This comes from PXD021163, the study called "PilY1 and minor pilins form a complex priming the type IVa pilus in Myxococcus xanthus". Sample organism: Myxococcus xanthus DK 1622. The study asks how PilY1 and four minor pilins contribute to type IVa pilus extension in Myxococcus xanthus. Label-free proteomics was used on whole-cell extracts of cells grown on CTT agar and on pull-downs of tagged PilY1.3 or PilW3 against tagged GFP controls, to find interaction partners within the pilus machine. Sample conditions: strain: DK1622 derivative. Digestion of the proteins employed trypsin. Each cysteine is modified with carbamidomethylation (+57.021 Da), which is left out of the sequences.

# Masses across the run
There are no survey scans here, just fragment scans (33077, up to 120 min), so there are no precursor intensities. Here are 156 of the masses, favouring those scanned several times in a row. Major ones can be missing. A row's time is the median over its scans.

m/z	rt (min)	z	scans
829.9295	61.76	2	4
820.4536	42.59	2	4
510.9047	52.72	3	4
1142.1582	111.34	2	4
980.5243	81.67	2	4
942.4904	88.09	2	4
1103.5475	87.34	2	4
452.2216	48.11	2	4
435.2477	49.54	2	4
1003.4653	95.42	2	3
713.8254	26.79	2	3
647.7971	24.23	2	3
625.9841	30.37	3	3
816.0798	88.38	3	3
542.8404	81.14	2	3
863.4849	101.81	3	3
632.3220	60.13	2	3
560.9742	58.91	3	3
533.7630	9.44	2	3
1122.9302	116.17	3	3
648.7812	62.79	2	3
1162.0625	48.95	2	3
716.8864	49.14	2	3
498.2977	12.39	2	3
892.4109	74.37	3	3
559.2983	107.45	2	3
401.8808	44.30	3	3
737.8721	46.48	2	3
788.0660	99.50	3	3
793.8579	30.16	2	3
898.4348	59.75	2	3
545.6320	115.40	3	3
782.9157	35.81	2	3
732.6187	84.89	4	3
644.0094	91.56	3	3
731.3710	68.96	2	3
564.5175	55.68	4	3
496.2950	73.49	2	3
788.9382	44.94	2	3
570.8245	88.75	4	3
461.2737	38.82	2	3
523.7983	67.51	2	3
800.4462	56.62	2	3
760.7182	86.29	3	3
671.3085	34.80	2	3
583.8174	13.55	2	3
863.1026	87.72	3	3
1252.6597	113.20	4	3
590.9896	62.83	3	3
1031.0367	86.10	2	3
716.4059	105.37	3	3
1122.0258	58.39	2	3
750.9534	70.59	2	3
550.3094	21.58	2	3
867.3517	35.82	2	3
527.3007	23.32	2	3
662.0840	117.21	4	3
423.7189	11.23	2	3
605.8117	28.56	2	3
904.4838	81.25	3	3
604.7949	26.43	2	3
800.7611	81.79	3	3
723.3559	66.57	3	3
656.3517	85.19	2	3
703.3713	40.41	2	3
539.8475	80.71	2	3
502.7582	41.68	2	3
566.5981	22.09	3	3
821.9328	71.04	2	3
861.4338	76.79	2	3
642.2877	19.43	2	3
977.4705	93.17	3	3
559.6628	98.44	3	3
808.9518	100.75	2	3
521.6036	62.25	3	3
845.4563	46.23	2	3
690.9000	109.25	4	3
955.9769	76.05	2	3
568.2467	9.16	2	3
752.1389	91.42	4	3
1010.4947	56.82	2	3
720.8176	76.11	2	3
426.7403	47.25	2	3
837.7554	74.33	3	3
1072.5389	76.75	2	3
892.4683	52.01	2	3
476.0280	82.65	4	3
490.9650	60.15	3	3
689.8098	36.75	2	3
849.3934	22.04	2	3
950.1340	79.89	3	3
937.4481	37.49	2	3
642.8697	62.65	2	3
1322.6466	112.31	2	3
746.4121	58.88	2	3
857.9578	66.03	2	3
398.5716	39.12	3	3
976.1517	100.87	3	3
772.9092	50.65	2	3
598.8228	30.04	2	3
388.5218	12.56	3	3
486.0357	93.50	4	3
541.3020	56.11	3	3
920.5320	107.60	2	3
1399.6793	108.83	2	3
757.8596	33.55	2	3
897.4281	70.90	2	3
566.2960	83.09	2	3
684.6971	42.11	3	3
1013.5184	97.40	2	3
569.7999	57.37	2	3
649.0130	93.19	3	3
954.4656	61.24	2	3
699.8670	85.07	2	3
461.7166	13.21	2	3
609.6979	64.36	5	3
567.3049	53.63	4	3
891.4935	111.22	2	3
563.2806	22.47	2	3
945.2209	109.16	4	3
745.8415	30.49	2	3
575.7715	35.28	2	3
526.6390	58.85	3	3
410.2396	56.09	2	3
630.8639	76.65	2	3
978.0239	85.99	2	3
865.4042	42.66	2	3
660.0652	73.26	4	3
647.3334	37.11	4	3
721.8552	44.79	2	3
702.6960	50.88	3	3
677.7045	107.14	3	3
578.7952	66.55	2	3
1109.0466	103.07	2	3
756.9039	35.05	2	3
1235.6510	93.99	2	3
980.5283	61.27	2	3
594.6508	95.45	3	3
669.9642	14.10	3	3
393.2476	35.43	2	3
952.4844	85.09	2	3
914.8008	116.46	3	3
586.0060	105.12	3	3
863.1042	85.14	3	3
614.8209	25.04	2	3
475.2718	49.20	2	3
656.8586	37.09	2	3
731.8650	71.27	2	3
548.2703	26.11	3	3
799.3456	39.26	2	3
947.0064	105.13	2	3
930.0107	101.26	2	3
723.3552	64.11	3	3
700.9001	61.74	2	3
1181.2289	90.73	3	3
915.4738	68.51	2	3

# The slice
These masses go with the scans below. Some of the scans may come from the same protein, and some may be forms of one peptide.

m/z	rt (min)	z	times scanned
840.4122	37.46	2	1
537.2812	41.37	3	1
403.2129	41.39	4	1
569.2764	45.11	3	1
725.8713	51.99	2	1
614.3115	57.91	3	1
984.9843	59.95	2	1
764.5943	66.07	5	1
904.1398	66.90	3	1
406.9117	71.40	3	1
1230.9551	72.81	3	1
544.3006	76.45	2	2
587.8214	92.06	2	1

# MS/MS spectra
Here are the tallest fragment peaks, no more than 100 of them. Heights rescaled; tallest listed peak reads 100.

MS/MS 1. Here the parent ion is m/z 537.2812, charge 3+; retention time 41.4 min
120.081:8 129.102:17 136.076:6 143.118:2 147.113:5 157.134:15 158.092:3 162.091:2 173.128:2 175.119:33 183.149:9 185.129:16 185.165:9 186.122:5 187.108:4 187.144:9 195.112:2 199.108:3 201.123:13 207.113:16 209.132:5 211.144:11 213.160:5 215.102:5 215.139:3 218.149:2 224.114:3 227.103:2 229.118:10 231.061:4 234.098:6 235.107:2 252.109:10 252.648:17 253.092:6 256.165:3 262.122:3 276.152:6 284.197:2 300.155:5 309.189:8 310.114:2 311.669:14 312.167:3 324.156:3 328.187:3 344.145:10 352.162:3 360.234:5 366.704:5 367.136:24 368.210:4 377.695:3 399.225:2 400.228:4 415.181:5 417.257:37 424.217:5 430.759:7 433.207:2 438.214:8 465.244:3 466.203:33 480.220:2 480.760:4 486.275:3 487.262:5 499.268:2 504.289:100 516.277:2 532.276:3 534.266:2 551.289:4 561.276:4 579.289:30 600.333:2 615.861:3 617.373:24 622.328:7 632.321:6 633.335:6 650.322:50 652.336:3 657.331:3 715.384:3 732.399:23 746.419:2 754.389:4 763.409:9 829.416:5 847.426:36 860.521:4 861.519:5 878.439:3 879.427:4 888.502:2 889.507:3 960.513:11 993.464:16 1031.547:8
Peptide: GGHDVIALDDLSGGKR (confident)
From: UDP-glucose 4-epimerase (galE, Q1D6M2)
Fragment ions: 157.134: internal IA-CO, 158.092: y1-NH3, 173.128: internal LS-CO, 175.119: y1, 185.129: internal IA, 185.165: internal VI-CO, 186.122: internal GK, 187.108: internal DV-CO, 201.123: internal LS, 209.132: y4^2, 213.160: internal VI, 215.102: internal DV, 224.114: a3, 229.118: internal LD, 231.061: internal DD, 234.098: b3-H2O, 252.109: b3, 252.648: y5^2, 253.092: internal HD, 284.197: internal VIA, 300.155: internal ALD, 309.189: y6^2, 310.114: internal GHD, 328.187: internal DVI, 344.145: internal LDD, 352.162: internal HDV, 360.234: y3, 366.704: y7^2, 367.136: b4, 399.225: internal DVIA, 400.228: y4-NH3, 415.181: internal ALDD, 417.257: y4, 424.217: y8^2, 465.244: internal HDVI, 466.203: b5, 480.760: y9^2, 486.275: y5-H2O, 487.262: y5-NH3, 499.268: y14^3, 504.289: y5, 516.277: y10^2, 561.276: b6-H2O, 579.289: b6, 617.373: y6, 622.328: a7, 632.321: b7-H2O, 650.322: b7, 732.399: y7, 763.409: b8, 829.416: y8-H2O, 847.426: y8, 878.439: b9, 960.513: y9, 993.464: b10, 1031.547: y10

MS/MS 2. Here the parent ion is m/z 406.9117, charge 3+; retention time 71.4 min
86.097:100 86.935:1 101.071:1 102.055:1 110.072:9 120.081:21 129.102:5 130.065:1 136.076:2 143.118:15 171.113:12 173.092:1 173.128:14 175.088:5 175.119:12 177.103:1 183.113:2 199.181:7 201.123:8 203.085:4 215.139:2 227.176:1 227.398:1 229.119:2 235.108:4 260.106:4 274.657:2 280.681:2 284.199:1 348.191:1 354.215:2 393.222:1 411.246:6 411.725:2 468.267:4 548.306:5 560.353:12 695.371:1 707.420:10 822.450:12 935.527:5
Peptide: LGLLDFGSIKR (confident)
From: ABC1 domain protein (MXAN_0725, Q1DED0)
Fragment ions: 86.097: imm(L/I), 120.081: imm(F), 143.118: a2, 171.113: b2, 173.128: internal SI-CO, 175.119: y1, 183.113: internal SI-H2O, 199.181: internal LL-CO, 201.123: internal SI, 227.176: internal LL, 229.119: internal LD, 280.681: y5^2, 284.199: b3, 354.215: y6^2, 411.725: y7^2, 468.267: y8^2, 560.353: y5, 707.420: y6, 822.450: y7, 935.527: y8

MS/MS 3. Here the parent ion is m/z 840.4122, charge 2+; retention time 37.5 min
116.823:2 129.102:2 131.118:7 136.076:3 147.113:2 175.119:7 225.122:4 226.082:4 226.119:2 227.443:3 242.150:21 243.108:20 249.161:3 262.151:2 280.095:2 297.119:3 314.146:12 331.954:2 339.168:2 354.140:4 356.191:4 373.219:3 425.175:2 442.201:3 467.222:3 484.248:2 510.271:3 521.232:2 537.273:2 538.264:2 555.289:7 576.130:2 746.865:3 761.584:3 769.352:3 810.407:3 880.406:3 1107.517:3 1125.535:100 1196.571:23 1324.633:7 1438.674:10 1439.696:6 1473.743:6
Peptide: LQNQAPSMSYAQVSR (confident)
From: ABC1 domain protein (MXAN_0725, Q1DED0)
Fragment ions: 136.076: imm(Y), 175.119: y1, 225.122: b2-NH3, 242.150: b2, 243.108: internal QN, 262.151: y2, 314.146: internal NQA, 339.168: b3-NH3, 356.191: b3, 442.201: internal QNQA, 467.222: b4-NH3, 484.248: b4, 537.273: b5-H2O, 538.264: b5-NH3, 555.289: b5, 810.407: y7, 1107.517: y10-H2O, 1125.535: y10, 1196.571: y11, 1324.633: y12, 1438.674: y13

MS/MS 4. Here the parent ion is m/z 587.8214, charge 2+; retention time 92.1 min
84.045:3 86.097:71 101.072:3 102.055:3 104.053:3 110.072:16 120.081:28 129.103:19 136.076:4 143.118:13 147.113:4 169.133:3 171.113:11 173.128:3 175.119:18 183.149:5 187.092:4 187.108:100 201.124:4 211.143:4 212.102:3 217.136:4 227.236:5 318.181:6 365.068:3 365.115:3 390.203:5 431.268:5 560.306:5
Peptide: AVFLEVTDLPA (confident)
From: ABC1 domain protein (MXAN_0725, Q1DED0)
Fragment ions: 84.045: imm(E-H2O), 86.097: imm(L/I), 102.055: imm(E), 120.081: imm(F), 143.118: a2, 171.113: b2, 173.128: internal VT-CO, 183.149: internal LP-CO, 187.108: y2, 201.124: internal VT, 211.143: internal LP, 318.181: b3, 390.203: internal FLE, 431.268: b4, 560.306: b5

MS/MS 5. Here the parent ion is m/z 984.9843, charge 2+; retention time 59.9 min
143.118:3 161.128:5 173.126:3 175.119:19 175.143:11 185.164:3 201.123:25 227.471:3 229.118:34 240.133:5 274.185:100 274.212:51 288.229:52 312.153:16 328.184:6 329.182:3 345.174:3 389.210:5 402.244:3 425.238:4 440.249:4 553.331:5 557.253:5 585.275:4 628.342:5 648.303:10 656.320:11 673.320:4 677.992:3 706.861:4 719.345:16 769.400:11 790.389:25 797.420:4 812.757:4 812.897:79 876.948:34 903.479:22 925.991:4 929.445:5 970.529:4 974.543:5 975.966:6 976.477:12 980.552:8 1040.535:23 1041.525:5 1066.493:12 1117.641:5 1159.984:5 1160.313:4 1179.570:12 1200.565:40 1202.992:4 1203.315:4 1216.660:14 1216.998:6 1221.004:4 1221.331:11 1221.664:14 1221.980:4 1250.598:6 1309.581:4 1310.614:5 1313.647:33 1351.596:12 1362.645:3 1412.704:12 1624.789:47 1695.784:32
Peptide: SEKPDVLCHLAAQMDVR (confident)
From: UDP-glucose 4-epimerase (galE, Q1D6M2)
Fragment ions: 175.119: y1, 274.185: y2, 312.153: internal PDV, 328.184: internal DVL, 345.174: b3, 389.210: y3, 425.238: internal PDVL, 440.249: internal KPDV, 557.253: b5, 648.303: y5, 656.320: b6, 706.861: y12^2, 719.345: y6, 769.400: b7, 790.389: y7, 812.897: y14^2, 876.948: y15^2, 903.479: y8, 929.445: b8, 975.966: parent-H2O^2, 976.477: parent-NH3^2, 1040.535: y9, 1066.493: b9, 1179.570: b10, 1200.565: y10, 1250.598: b11, 1313.647: y11, 1412.704: y12, 1624.789: y14, 1695.784: b15

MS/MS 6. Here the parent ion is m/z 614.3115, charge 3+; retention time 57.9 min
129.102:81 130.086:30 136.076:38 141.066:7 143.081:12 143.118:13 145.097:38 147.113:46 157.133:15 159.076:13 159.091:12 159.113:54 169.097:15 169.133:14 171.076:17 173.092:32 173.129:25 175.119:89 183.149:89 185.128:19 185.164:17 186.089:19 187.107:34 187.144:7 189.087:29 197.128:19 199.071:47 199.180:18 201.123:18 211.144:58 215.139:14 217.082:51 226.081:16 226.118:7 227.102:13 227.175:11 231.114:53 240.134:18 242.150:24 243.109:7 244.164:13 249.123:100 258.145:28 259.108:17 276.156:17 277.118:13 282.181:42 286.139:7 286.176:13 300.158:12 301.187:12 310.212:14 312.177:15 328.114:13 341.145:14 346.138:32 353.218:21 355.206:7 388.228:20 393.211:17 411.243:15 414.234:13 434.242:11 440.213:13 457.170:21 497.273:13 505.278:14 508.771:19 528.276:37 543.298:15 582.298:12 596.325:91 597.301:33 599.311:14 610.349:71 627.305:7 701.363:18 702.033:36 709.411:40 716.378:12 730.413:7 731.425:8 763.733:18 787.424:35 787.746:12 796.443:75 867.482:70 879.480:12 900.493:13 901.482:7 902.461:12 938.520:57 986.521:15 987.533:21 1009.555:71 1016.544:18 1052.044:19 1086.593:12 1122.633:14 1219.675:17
Peptide: EFSEEPLAAASLGQVHR (confident)
From: ABC1 domain protein (MXAN_0725, Q1DED0)
Fragment ions: 175.119: y1, 240.134: internal SLG-H2O, 249.123: a2, 258.145: internal SLG, 259.108: b2-H2O, 277.118: b2, 282.181: internal PLA, 312.177: y2, 346.138: b3-H2O, 353.218: internal PLAA, 355.206: y6^2, 411.243: y3, 434.242: y8^2, 505.278: y10^2, 596.325: y5, 610.349: y12^2, 709.411: y6, 796.443: y7, 867.482: y8, 938.520: y9, 1009.555: y10, 1122.633: y11, 1219.675: y12

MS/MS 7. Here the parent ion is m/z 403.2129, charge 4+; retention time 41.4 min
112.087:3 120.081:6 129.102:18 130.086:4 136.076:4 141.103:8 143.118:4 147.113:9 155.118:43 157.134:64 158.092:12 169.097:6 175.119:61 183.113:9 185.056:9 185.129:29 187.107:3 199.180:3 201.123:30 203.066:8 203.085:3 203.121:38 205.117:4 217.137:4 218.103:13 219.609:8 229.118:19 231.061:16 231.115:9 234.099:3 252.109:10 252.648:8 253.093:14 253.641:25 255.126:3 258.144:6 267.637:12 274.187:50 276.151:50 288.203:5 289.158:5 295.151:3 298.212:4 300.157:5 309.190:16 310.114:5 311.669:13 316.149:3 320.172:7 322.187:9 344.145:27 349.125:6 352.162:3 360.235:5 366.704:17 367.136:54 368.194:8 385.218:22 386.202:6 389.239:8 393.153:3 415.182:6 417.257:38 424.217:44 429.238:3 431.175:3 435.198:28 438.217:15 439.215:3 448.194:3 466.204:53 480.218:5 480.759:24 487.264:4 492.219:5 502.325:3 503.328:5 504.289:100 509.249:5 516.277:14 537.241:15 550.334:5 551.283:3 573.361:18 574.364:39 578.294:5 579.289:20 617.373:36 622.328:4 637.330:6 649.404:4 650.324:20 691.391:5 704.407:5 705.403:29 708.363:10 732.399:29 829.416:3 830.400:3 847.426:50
The same neutral mass as scan 1, in a different charge state and at about the same time. Recurring here: scan 1's y6, y6^2, y7, y7^2, y8, y8^2, y9^2 and y10^2.
Peptide: GGHDVIALDDLSGGKR (confident)
From: UDP-glucose 4-epimerase (galE, Q1D6M2)
Fragment ions: 112.087: imm(R-NH3), 157.134: internal IA-CO, 158.092: y1-NH3, 175.119: y1, 183.113: internal LS-H2O, 185.129: internal IA, 201.123: internal LS, 203.066: internal DD-CO, 229.118: internal LD, 231.061: internal DD, 234.099: b3-H2O, 252.109: b3, 252.648: y5^2, 253.093: internal HD, 258.144: internal LSG, 298.212: internal IAL, 300.157: internal ALD, 309.190: y6^2, 310.114: internal GHD, 316.149: internal DLS, 344.145: internal LDD, 349.125: b4-H2O, 352.162: internal HDV, 360.235: y3, 366.704: y7^2, 367.136: b4, 415.182: internal ALDD, 417.257: y4, 424.217: y8^2, 431.175: internal DDLS, 448.194: b5-H2O, 466.204: b5, 480.759: y9^2, 487.264: y5-NH3, 504.289: y5, 516.277: y10^2, 579.289: b6, 617.373: y6, 622.328: a7, 650.324: b7, 732.399: y7, 829.416: y8-H2O, 830.400: y8-NH3, 847.426: y8

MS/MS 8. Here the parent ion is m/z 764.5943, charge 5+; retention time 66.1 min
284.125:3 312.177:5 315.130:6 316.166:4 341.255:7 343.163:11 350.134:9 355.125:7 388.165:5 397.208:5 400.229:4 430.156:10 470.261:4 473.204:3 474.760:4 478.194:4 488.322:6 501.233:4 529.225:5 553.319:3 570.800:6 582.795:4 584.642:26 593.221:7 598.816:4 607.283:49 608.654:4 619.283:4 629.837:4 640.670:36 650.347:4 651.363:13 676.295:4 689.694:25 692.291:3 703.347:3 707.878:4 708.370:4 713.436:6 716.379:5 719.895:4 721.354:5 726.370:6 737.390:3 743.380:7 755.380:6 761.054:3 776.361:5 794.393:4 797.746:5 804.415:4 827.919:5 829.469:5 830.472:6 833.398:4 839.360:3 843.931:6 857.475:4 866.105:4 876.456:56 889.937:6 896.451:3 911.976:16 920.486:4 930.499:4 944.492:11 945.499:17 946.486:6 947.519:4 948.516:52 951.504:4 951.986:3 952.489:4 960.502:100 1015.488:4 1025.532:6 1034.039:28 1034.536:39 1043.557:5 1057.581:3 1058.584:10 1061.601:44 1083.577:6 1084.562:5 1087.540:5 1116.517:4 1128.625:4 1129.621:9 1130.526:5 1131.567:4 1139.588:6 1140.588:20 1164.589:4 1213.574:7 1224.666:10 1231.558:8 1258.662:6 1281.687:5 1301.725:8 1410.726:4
Peptide: KVIFSSTGGAIYGEQDVFPAPESHPTRPISPYGVSK (confident)
From: UDP-glucose 4-epimerase (galE, Q1D6M2)
Fragment ions: 315.130: internal GEQ, 316.166: internal FPA, 341.255: b3, 343.163: internal QDV, 350.134: internal YGE, 430.156: internal GEQD, 474.760: b10^2, 478.194: internal YGEQ, 488.322: b4, 584.642: y16^3, 619.283: internal PAPESH, 640.670: y18^3, 650.347: y6, 651.363: y12^2, 689.694: y19^3, 719.895: y13^2, 737.390: y7, 761.054: y21^3, 876.456: y16^2, 911.976: y17^2, 930.499: b10-H2O, 947.519: y9, 948.516: b10, 951.504: y18-H2O^2, 951.986: y18-NH3^2, 952.489: y18-NH3^2 isotope, 960.502: y18^2, 1034.039: y19^2, 1034.536: b20^2, 1061.601: b11, 1083.577: y20^2, 1224.666: b12, 1281.687: b13, 1301.725: y12, 1410.726: b14

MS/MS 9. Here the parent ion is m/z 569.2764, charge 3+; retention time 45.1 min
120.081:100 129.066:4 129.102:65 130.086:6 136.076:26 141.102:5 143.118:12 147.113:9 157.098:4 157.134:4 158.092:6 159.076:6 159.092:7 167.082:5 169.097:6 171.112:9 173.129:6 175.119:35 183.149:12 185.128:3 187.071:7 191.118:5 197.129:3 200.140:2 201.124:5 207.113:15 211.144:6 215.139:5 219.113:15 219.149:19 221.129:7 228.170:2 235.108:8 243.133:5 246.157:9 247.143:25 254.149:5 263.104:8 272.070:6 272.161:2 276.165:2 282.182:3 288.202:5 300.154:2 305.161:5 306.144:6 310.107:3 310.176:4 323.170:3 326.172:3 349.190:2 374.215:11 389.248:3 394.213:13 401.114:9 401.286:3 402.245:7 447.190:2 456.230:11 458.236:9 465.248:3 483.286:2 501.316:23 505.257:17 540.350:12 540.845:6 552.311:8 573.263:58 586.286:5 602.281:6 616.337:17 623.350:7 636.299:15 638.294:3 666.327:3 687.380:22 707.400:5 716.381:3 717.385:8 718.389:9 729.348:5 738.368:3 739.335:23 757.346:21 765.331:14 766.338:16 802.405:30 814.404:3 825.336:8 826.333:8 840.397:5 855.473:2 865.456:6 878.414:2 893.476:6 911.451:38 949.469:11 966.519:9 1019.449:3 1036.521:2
Peptide: RSVDDPSFDADVNIR (confident)
From: UDP-glucose 4-epimerase (galE, Q1D6M2)
Fragment ions: 120.081: imm(F), 158.092: y1-NH3, 175.119: y1, 288.202: y2, 402.245: y3, 447.190: internal DPSF, 458.236: b4, 501.316: y4, 573.263: b5, 616.337: y5, 687.380: y6, 739.335: b7-H2O, 757.346: b7, 802.405: y7, 949.469: y8, 1019.449: b9, 1036.521: y9

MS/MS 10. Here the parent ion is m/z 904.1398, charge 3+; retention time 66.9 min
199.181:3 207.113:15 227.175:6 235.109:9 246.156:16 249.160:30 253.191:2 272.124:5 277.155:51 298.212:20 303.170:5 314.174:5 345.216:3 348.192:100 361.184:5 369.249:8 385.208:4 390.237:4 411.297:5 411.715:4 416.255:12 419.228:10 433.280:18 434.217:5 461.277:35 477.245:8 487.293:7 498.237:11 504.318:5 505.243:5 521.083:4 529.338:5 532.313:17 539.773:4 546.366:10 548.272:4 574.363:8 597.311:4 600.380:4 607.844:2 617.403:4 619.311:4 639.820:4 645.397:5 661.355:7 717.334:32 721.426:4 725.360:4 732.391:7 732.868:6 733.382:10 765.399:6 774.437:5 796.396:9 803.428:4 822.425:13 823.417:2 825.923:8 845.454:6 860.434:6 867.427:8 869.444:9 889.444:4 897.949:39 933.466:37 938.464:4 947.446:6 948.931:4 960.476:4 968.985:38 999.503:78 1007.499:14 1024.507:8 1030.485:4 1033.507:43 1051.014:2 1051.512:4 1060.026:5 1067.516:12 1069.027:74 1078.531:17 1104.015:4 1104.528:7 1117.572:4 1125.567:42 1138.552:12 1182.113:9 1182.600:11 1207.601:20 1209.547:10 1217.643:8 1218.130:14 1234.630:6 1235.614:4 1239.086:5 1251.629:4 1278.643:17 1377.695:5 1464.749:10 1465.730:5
Peptide: LYALLAEAAGSSVSVAHAPGKPGEQMR (confident)
From: UDP-glucose 4-epimerase (galE, Q1D6M2)
Fragment ions: 199.181: internal LL-CO, 227.175: internal LL, 249.160: a2, 272.124: internal AEA, 277.155: b2, 298.212: internal ALL, 314.174: internal LAE, 348.192: b3, 369.249: internal ALLA, 385.208: internal LAEA, 433.280: a4, 434.217: y3, 461.277: b4, 546.366: a5, 574.363: b5, 617.403: a6, 639.820: y12^2, 645.397: b6, 717.334: y6, 732.868: y14^2, 774.437: b7, 825.923: y16^2, 860.434: y17-H2O^2, 869.444: y17^2, 889.444: y18-NH3^2, 897.949: y18^2, 933.466: y19^2, 960.476: y20-NH3^2, 968.985: y20^2, 999.503: y9, 1024.507: y21-H2O^2, 1033.507: y21^2, 1060.026: y22-H2O^2, 1069.027: y22^2, 1125.567: y23^2, 1182.113: y24^2, 1207.601: y11, 1278.643: y12, 1377.695: y13, 1464.749: y14
Probable second peptide in the scan: AYGGGVFFQEGSNYGVAGQGPAVHDAR (3+, m/z 904.43): 235.109: b2, 246.156: y2, 361.184: y3, 505.243: b6, 597.311: y5, 765.399: y7, 822.425: y8, 1007.499: y10, 1234.630: y13

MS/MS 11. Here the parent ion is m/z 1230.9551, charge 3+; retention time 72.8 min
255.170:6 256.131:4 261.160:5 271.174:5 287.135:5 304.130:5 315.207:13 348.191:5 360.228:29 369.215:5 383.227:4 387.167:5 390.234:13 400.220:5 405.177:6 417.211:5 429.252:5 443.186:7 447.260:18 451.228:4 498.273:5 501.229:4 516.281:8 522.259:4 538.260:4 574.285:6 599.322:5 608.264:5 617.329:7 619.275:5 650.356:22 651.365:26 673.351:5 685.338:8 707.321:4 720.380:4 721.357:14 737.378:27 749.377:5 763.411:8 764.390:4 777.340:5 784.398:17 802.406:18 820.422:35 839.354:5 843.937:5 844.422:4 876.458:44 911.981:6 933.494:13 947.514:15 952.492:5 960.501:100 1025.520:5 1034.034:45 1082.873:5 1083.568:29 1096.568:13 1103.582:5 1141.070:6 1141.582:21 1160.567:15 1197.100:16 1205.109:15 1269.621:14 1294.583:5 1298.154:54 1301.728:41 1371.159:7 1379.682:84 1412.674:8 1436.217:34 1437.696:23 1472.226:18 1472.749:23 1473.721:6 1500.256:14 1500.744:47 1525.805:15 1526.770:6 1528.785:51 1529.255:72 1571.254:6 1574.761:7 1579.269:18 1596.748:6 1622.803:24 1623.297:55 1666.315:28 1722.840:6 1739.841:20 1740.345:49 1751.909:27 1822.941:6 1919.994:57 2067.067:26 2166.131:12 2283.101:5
Against scan 8, this peptide measures about 128.09 Da lighter. Shared peaks include scan 8's y9, y12, y12^2, y16^2, y17^2, y18^2, y19^2 and y20^2. Moved by the same mass: that scan's b4 to 360.228 (b3 here), b10 to 820.422 (b9 here), b11 to 933.494 (b10 here), b12 to 1096.568 (b11 here).
Peptide: VIFSSTGGAIYGEQDVFPAPESHPTRPISPYGVSK (confident)
From: UDP-glucose 4-epimerase (galE, Q1D6M2)
Fragment ions: 261.160: internal IF, 287.135: internal TGGA, 315.207: y3-H2O, 348.191: internal IFS, 360.228: b3, 390.234: y4, 405.177: internal SPYG, 417.211: internal PYGV, 429.252: b4-H2O, 447.260: b4, 516.281: b5-H2O, 617.329: b6-H2O, 650.356: y6, 651.365: y12^2, 737.378: y7, 749.377: b8, 763.411: y14^2, 802.406: b9-H2O, 820.422: b9, 876.458: y16^2, 911.981: y17^2, 933.494: b10, 947.514: y9, 960.501: y18^2, 1025.520: y19-NH3^2, 1034.034: y19^2, 1083.568: y20^2, 1096.568: b11, 1141.070: y21^2, 1205.109: y22^2, 1269.621: y23^2, 1298.154: y24^2, 1301.728: y12, 1371.159: y25-NH3^2, 1379.682: y25^2, 1412.674: b27-NH3^2, 1436.217: y26^2, 1500.256: y28^2, 1525.805: y14, 1528.785: y29^2, 1579.269: y30^2, 1622.803: y31^2, 1623.297: y31^2 isotope, 1666.315: y32^2, 1739.841: y33^2, 1740.345: y33^2 isotope, 1751.909: y16, 1822.941: y17, 1919.994: y18, 2067.067: y19, 2166.131: y20

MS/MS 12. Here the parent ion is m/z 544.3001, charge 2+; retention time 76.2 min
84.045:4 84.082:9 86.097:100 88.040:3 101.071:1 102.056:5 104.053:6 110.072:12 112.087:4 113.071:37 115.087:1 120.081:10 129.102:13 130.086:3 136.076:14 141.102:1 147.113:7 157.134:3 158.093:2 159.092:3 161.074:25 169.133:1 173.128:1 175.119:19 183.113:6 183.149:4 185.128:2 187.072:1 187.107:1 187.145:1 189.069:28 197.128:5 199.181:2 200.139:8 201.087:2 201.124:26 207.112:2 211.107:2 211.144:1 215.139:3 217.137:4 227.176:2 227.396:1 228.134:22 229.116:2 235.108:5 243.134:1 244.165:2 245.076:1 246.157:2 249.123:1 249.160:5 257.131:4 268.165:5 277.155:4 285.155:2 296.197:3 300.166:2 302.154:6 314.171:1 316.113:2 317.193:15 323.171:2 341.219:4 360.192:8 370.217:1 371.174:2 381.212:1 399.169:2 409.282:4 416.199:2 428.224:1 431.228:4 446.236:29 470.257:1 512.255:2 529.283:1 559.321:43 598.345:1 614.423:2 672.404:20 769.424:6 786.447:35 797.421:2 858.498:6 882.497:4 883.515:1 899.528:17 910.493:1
Peptide: GMLNLLEAAR (confident)
From: UDP-glucose 4-epimerase (galE, Q1D6M2)
Fragment ions: 84.045: imm(E-H2O), 86.097: imm(L/I), 102.056: imm(E), 104.053: imm(M), 112.087: imm(R-NH3), 158.093: y1-NH3, 161.074: a2, 175.119: y1, 189.069: b2, 199.181: internal LL-CO, 200.139: internal LN-CO, 201.087: internal EA, 215.139: internal LE-CO, 227.176: internal LL, 228.134: internal LN, 243.134: internal LE, 246.157: y2, 300.166: y3-NH3, 302.154: b3, 314.171: internal LEA, 317.193: y3, 341.219: internal LNL, 399.169: b4-NH3, 416.199: b4, 428.224: y4-H2O, 446.236: y4, 512.255: b5-NH3, 529.283: b5, 559.321: y5, 672.404: y6, 769.424: y7-NH3, 786.447: y7, 882.497: y8-NH3, 899.528: y8

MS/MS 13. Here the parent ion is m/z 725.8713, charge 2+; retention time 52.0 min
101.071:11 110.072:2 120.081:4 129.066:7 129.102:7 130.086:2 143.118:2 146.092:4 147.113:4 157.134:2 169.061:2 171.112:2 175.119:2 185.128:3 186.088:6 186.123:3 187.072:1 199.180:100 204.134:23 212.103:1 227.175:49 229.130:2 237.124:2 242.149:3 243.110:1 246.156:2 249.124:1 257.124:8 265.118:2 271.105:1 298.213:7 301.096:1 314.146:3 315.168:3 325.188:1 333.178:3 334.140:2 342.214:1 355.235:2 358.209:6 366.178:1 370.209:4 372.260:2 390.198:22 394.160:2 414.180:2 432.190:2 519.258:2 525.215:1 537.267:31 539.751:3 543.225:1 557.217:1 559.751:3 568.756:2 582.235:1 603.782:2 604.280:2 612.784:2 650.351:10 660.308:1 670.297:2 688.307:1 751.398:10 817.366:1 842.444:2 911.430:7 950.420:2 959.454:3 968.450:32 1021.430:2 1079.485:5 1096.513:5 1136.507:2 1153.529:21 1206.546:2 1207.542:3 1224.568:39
Peptide: LIAGQGCTIFGEGK (confident)
From: UDP-glucose 4-epimerase (galE, Q1D6M2)
Fragment ions: 101.071: imm(Q), 120.081: imm(F), 129.066: internal AG, 129.102: y1-H2O, 130.086: y1-NH3, 147.113: y1, 157.134: internal IA-CO, 169.061: internal GE-H2O, 185.128: internal IA, 186.088: internal GQ, 186.123: y2-H2O, 187.072: internal GE, 199.180: a2, 204.134: y2, 227.175: b2, 242.149: internal IAG, 243.110: internal GQG, 257.124: internal AGQ, 298.213: b3, 314.146: internal AGQG, 315.168: y3-H2O, 333.178: y3, 334.140: internal FGE, 355.235: b4, 370.209: internal IAGQ, 390.198: y4, 432.190: internal GCTI, 519.258: y5-H2O, 537.267: y5, 539.751: y10-H2O^2, 568.756: y11-NH3^2, 603.782: y12-H2O^2, 604.280: y12-NH3^2, 612.784: y12^2, 650.351: y6, 751.398: y7, 911.430: y8, 968.450: y9, 1079.485: y10-NH3, 1096.513: y10, 1136.507: y11-NH3, 1153.529: y11, 1207.542: y12-NH3, 1224.568: y12

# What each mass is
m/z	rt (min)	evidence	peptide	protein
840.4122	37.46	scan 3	LQNQAPSMSYAQVSR	ABC1 domain protein (Q1DED0)
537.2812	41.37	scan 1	GGHDVIALDDLSGGKR	galE
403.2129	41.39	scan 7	GGHDVIALDDLSGGKR	galE
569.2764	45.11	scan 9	RSVDDPSFDADVNIR	galE
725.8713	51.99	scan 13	LIAGQGCTIFGEGK	galE
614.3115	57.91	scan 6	EFSEEPLAAASLGQVHR	ABC1 domain protein (Q1DED0)
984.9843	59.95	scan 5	SEKPDVLCHLAAQMDVR	galE
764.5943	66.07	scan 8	KVIFSSTGGAIYGEQDVFPAPESHPTRPISPYGVSK	galE
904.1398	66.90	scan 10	LYALLAEAAGSSVSVAHAPGKPGEQMR	galE
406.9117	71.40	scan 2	LGLLDFGSIKR	ABC1 domain protein (Q1DED0)
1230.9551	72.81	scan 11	VIFSSTGGAIYGEQDVFPAPESHPTRPISPYGVSK	galE
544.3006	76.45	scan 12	GMLNLLEAAR	galE
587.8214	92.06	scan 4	AVFLEVTDLPA	ABC1 domain protein (Q1DED0)

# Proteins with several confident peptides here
- Scans 1, 5, 7, 8, 9, 10, 11, 12 and 13: 8 peptides of UDP-glucose 4-epimerase (galE, Q1D6M2). These scans cover residues 23-38, 63-104, 110-145, 192-205 and 245-271 of its 314 residues.
- Scans 2, 3, 4 and 6: 4 peptides of ABC1 domain protein (MXAN_0725, Q1DED0). These scans cover residues 92-106, 122-138, 296-306 and 424-434 of its 434 residues.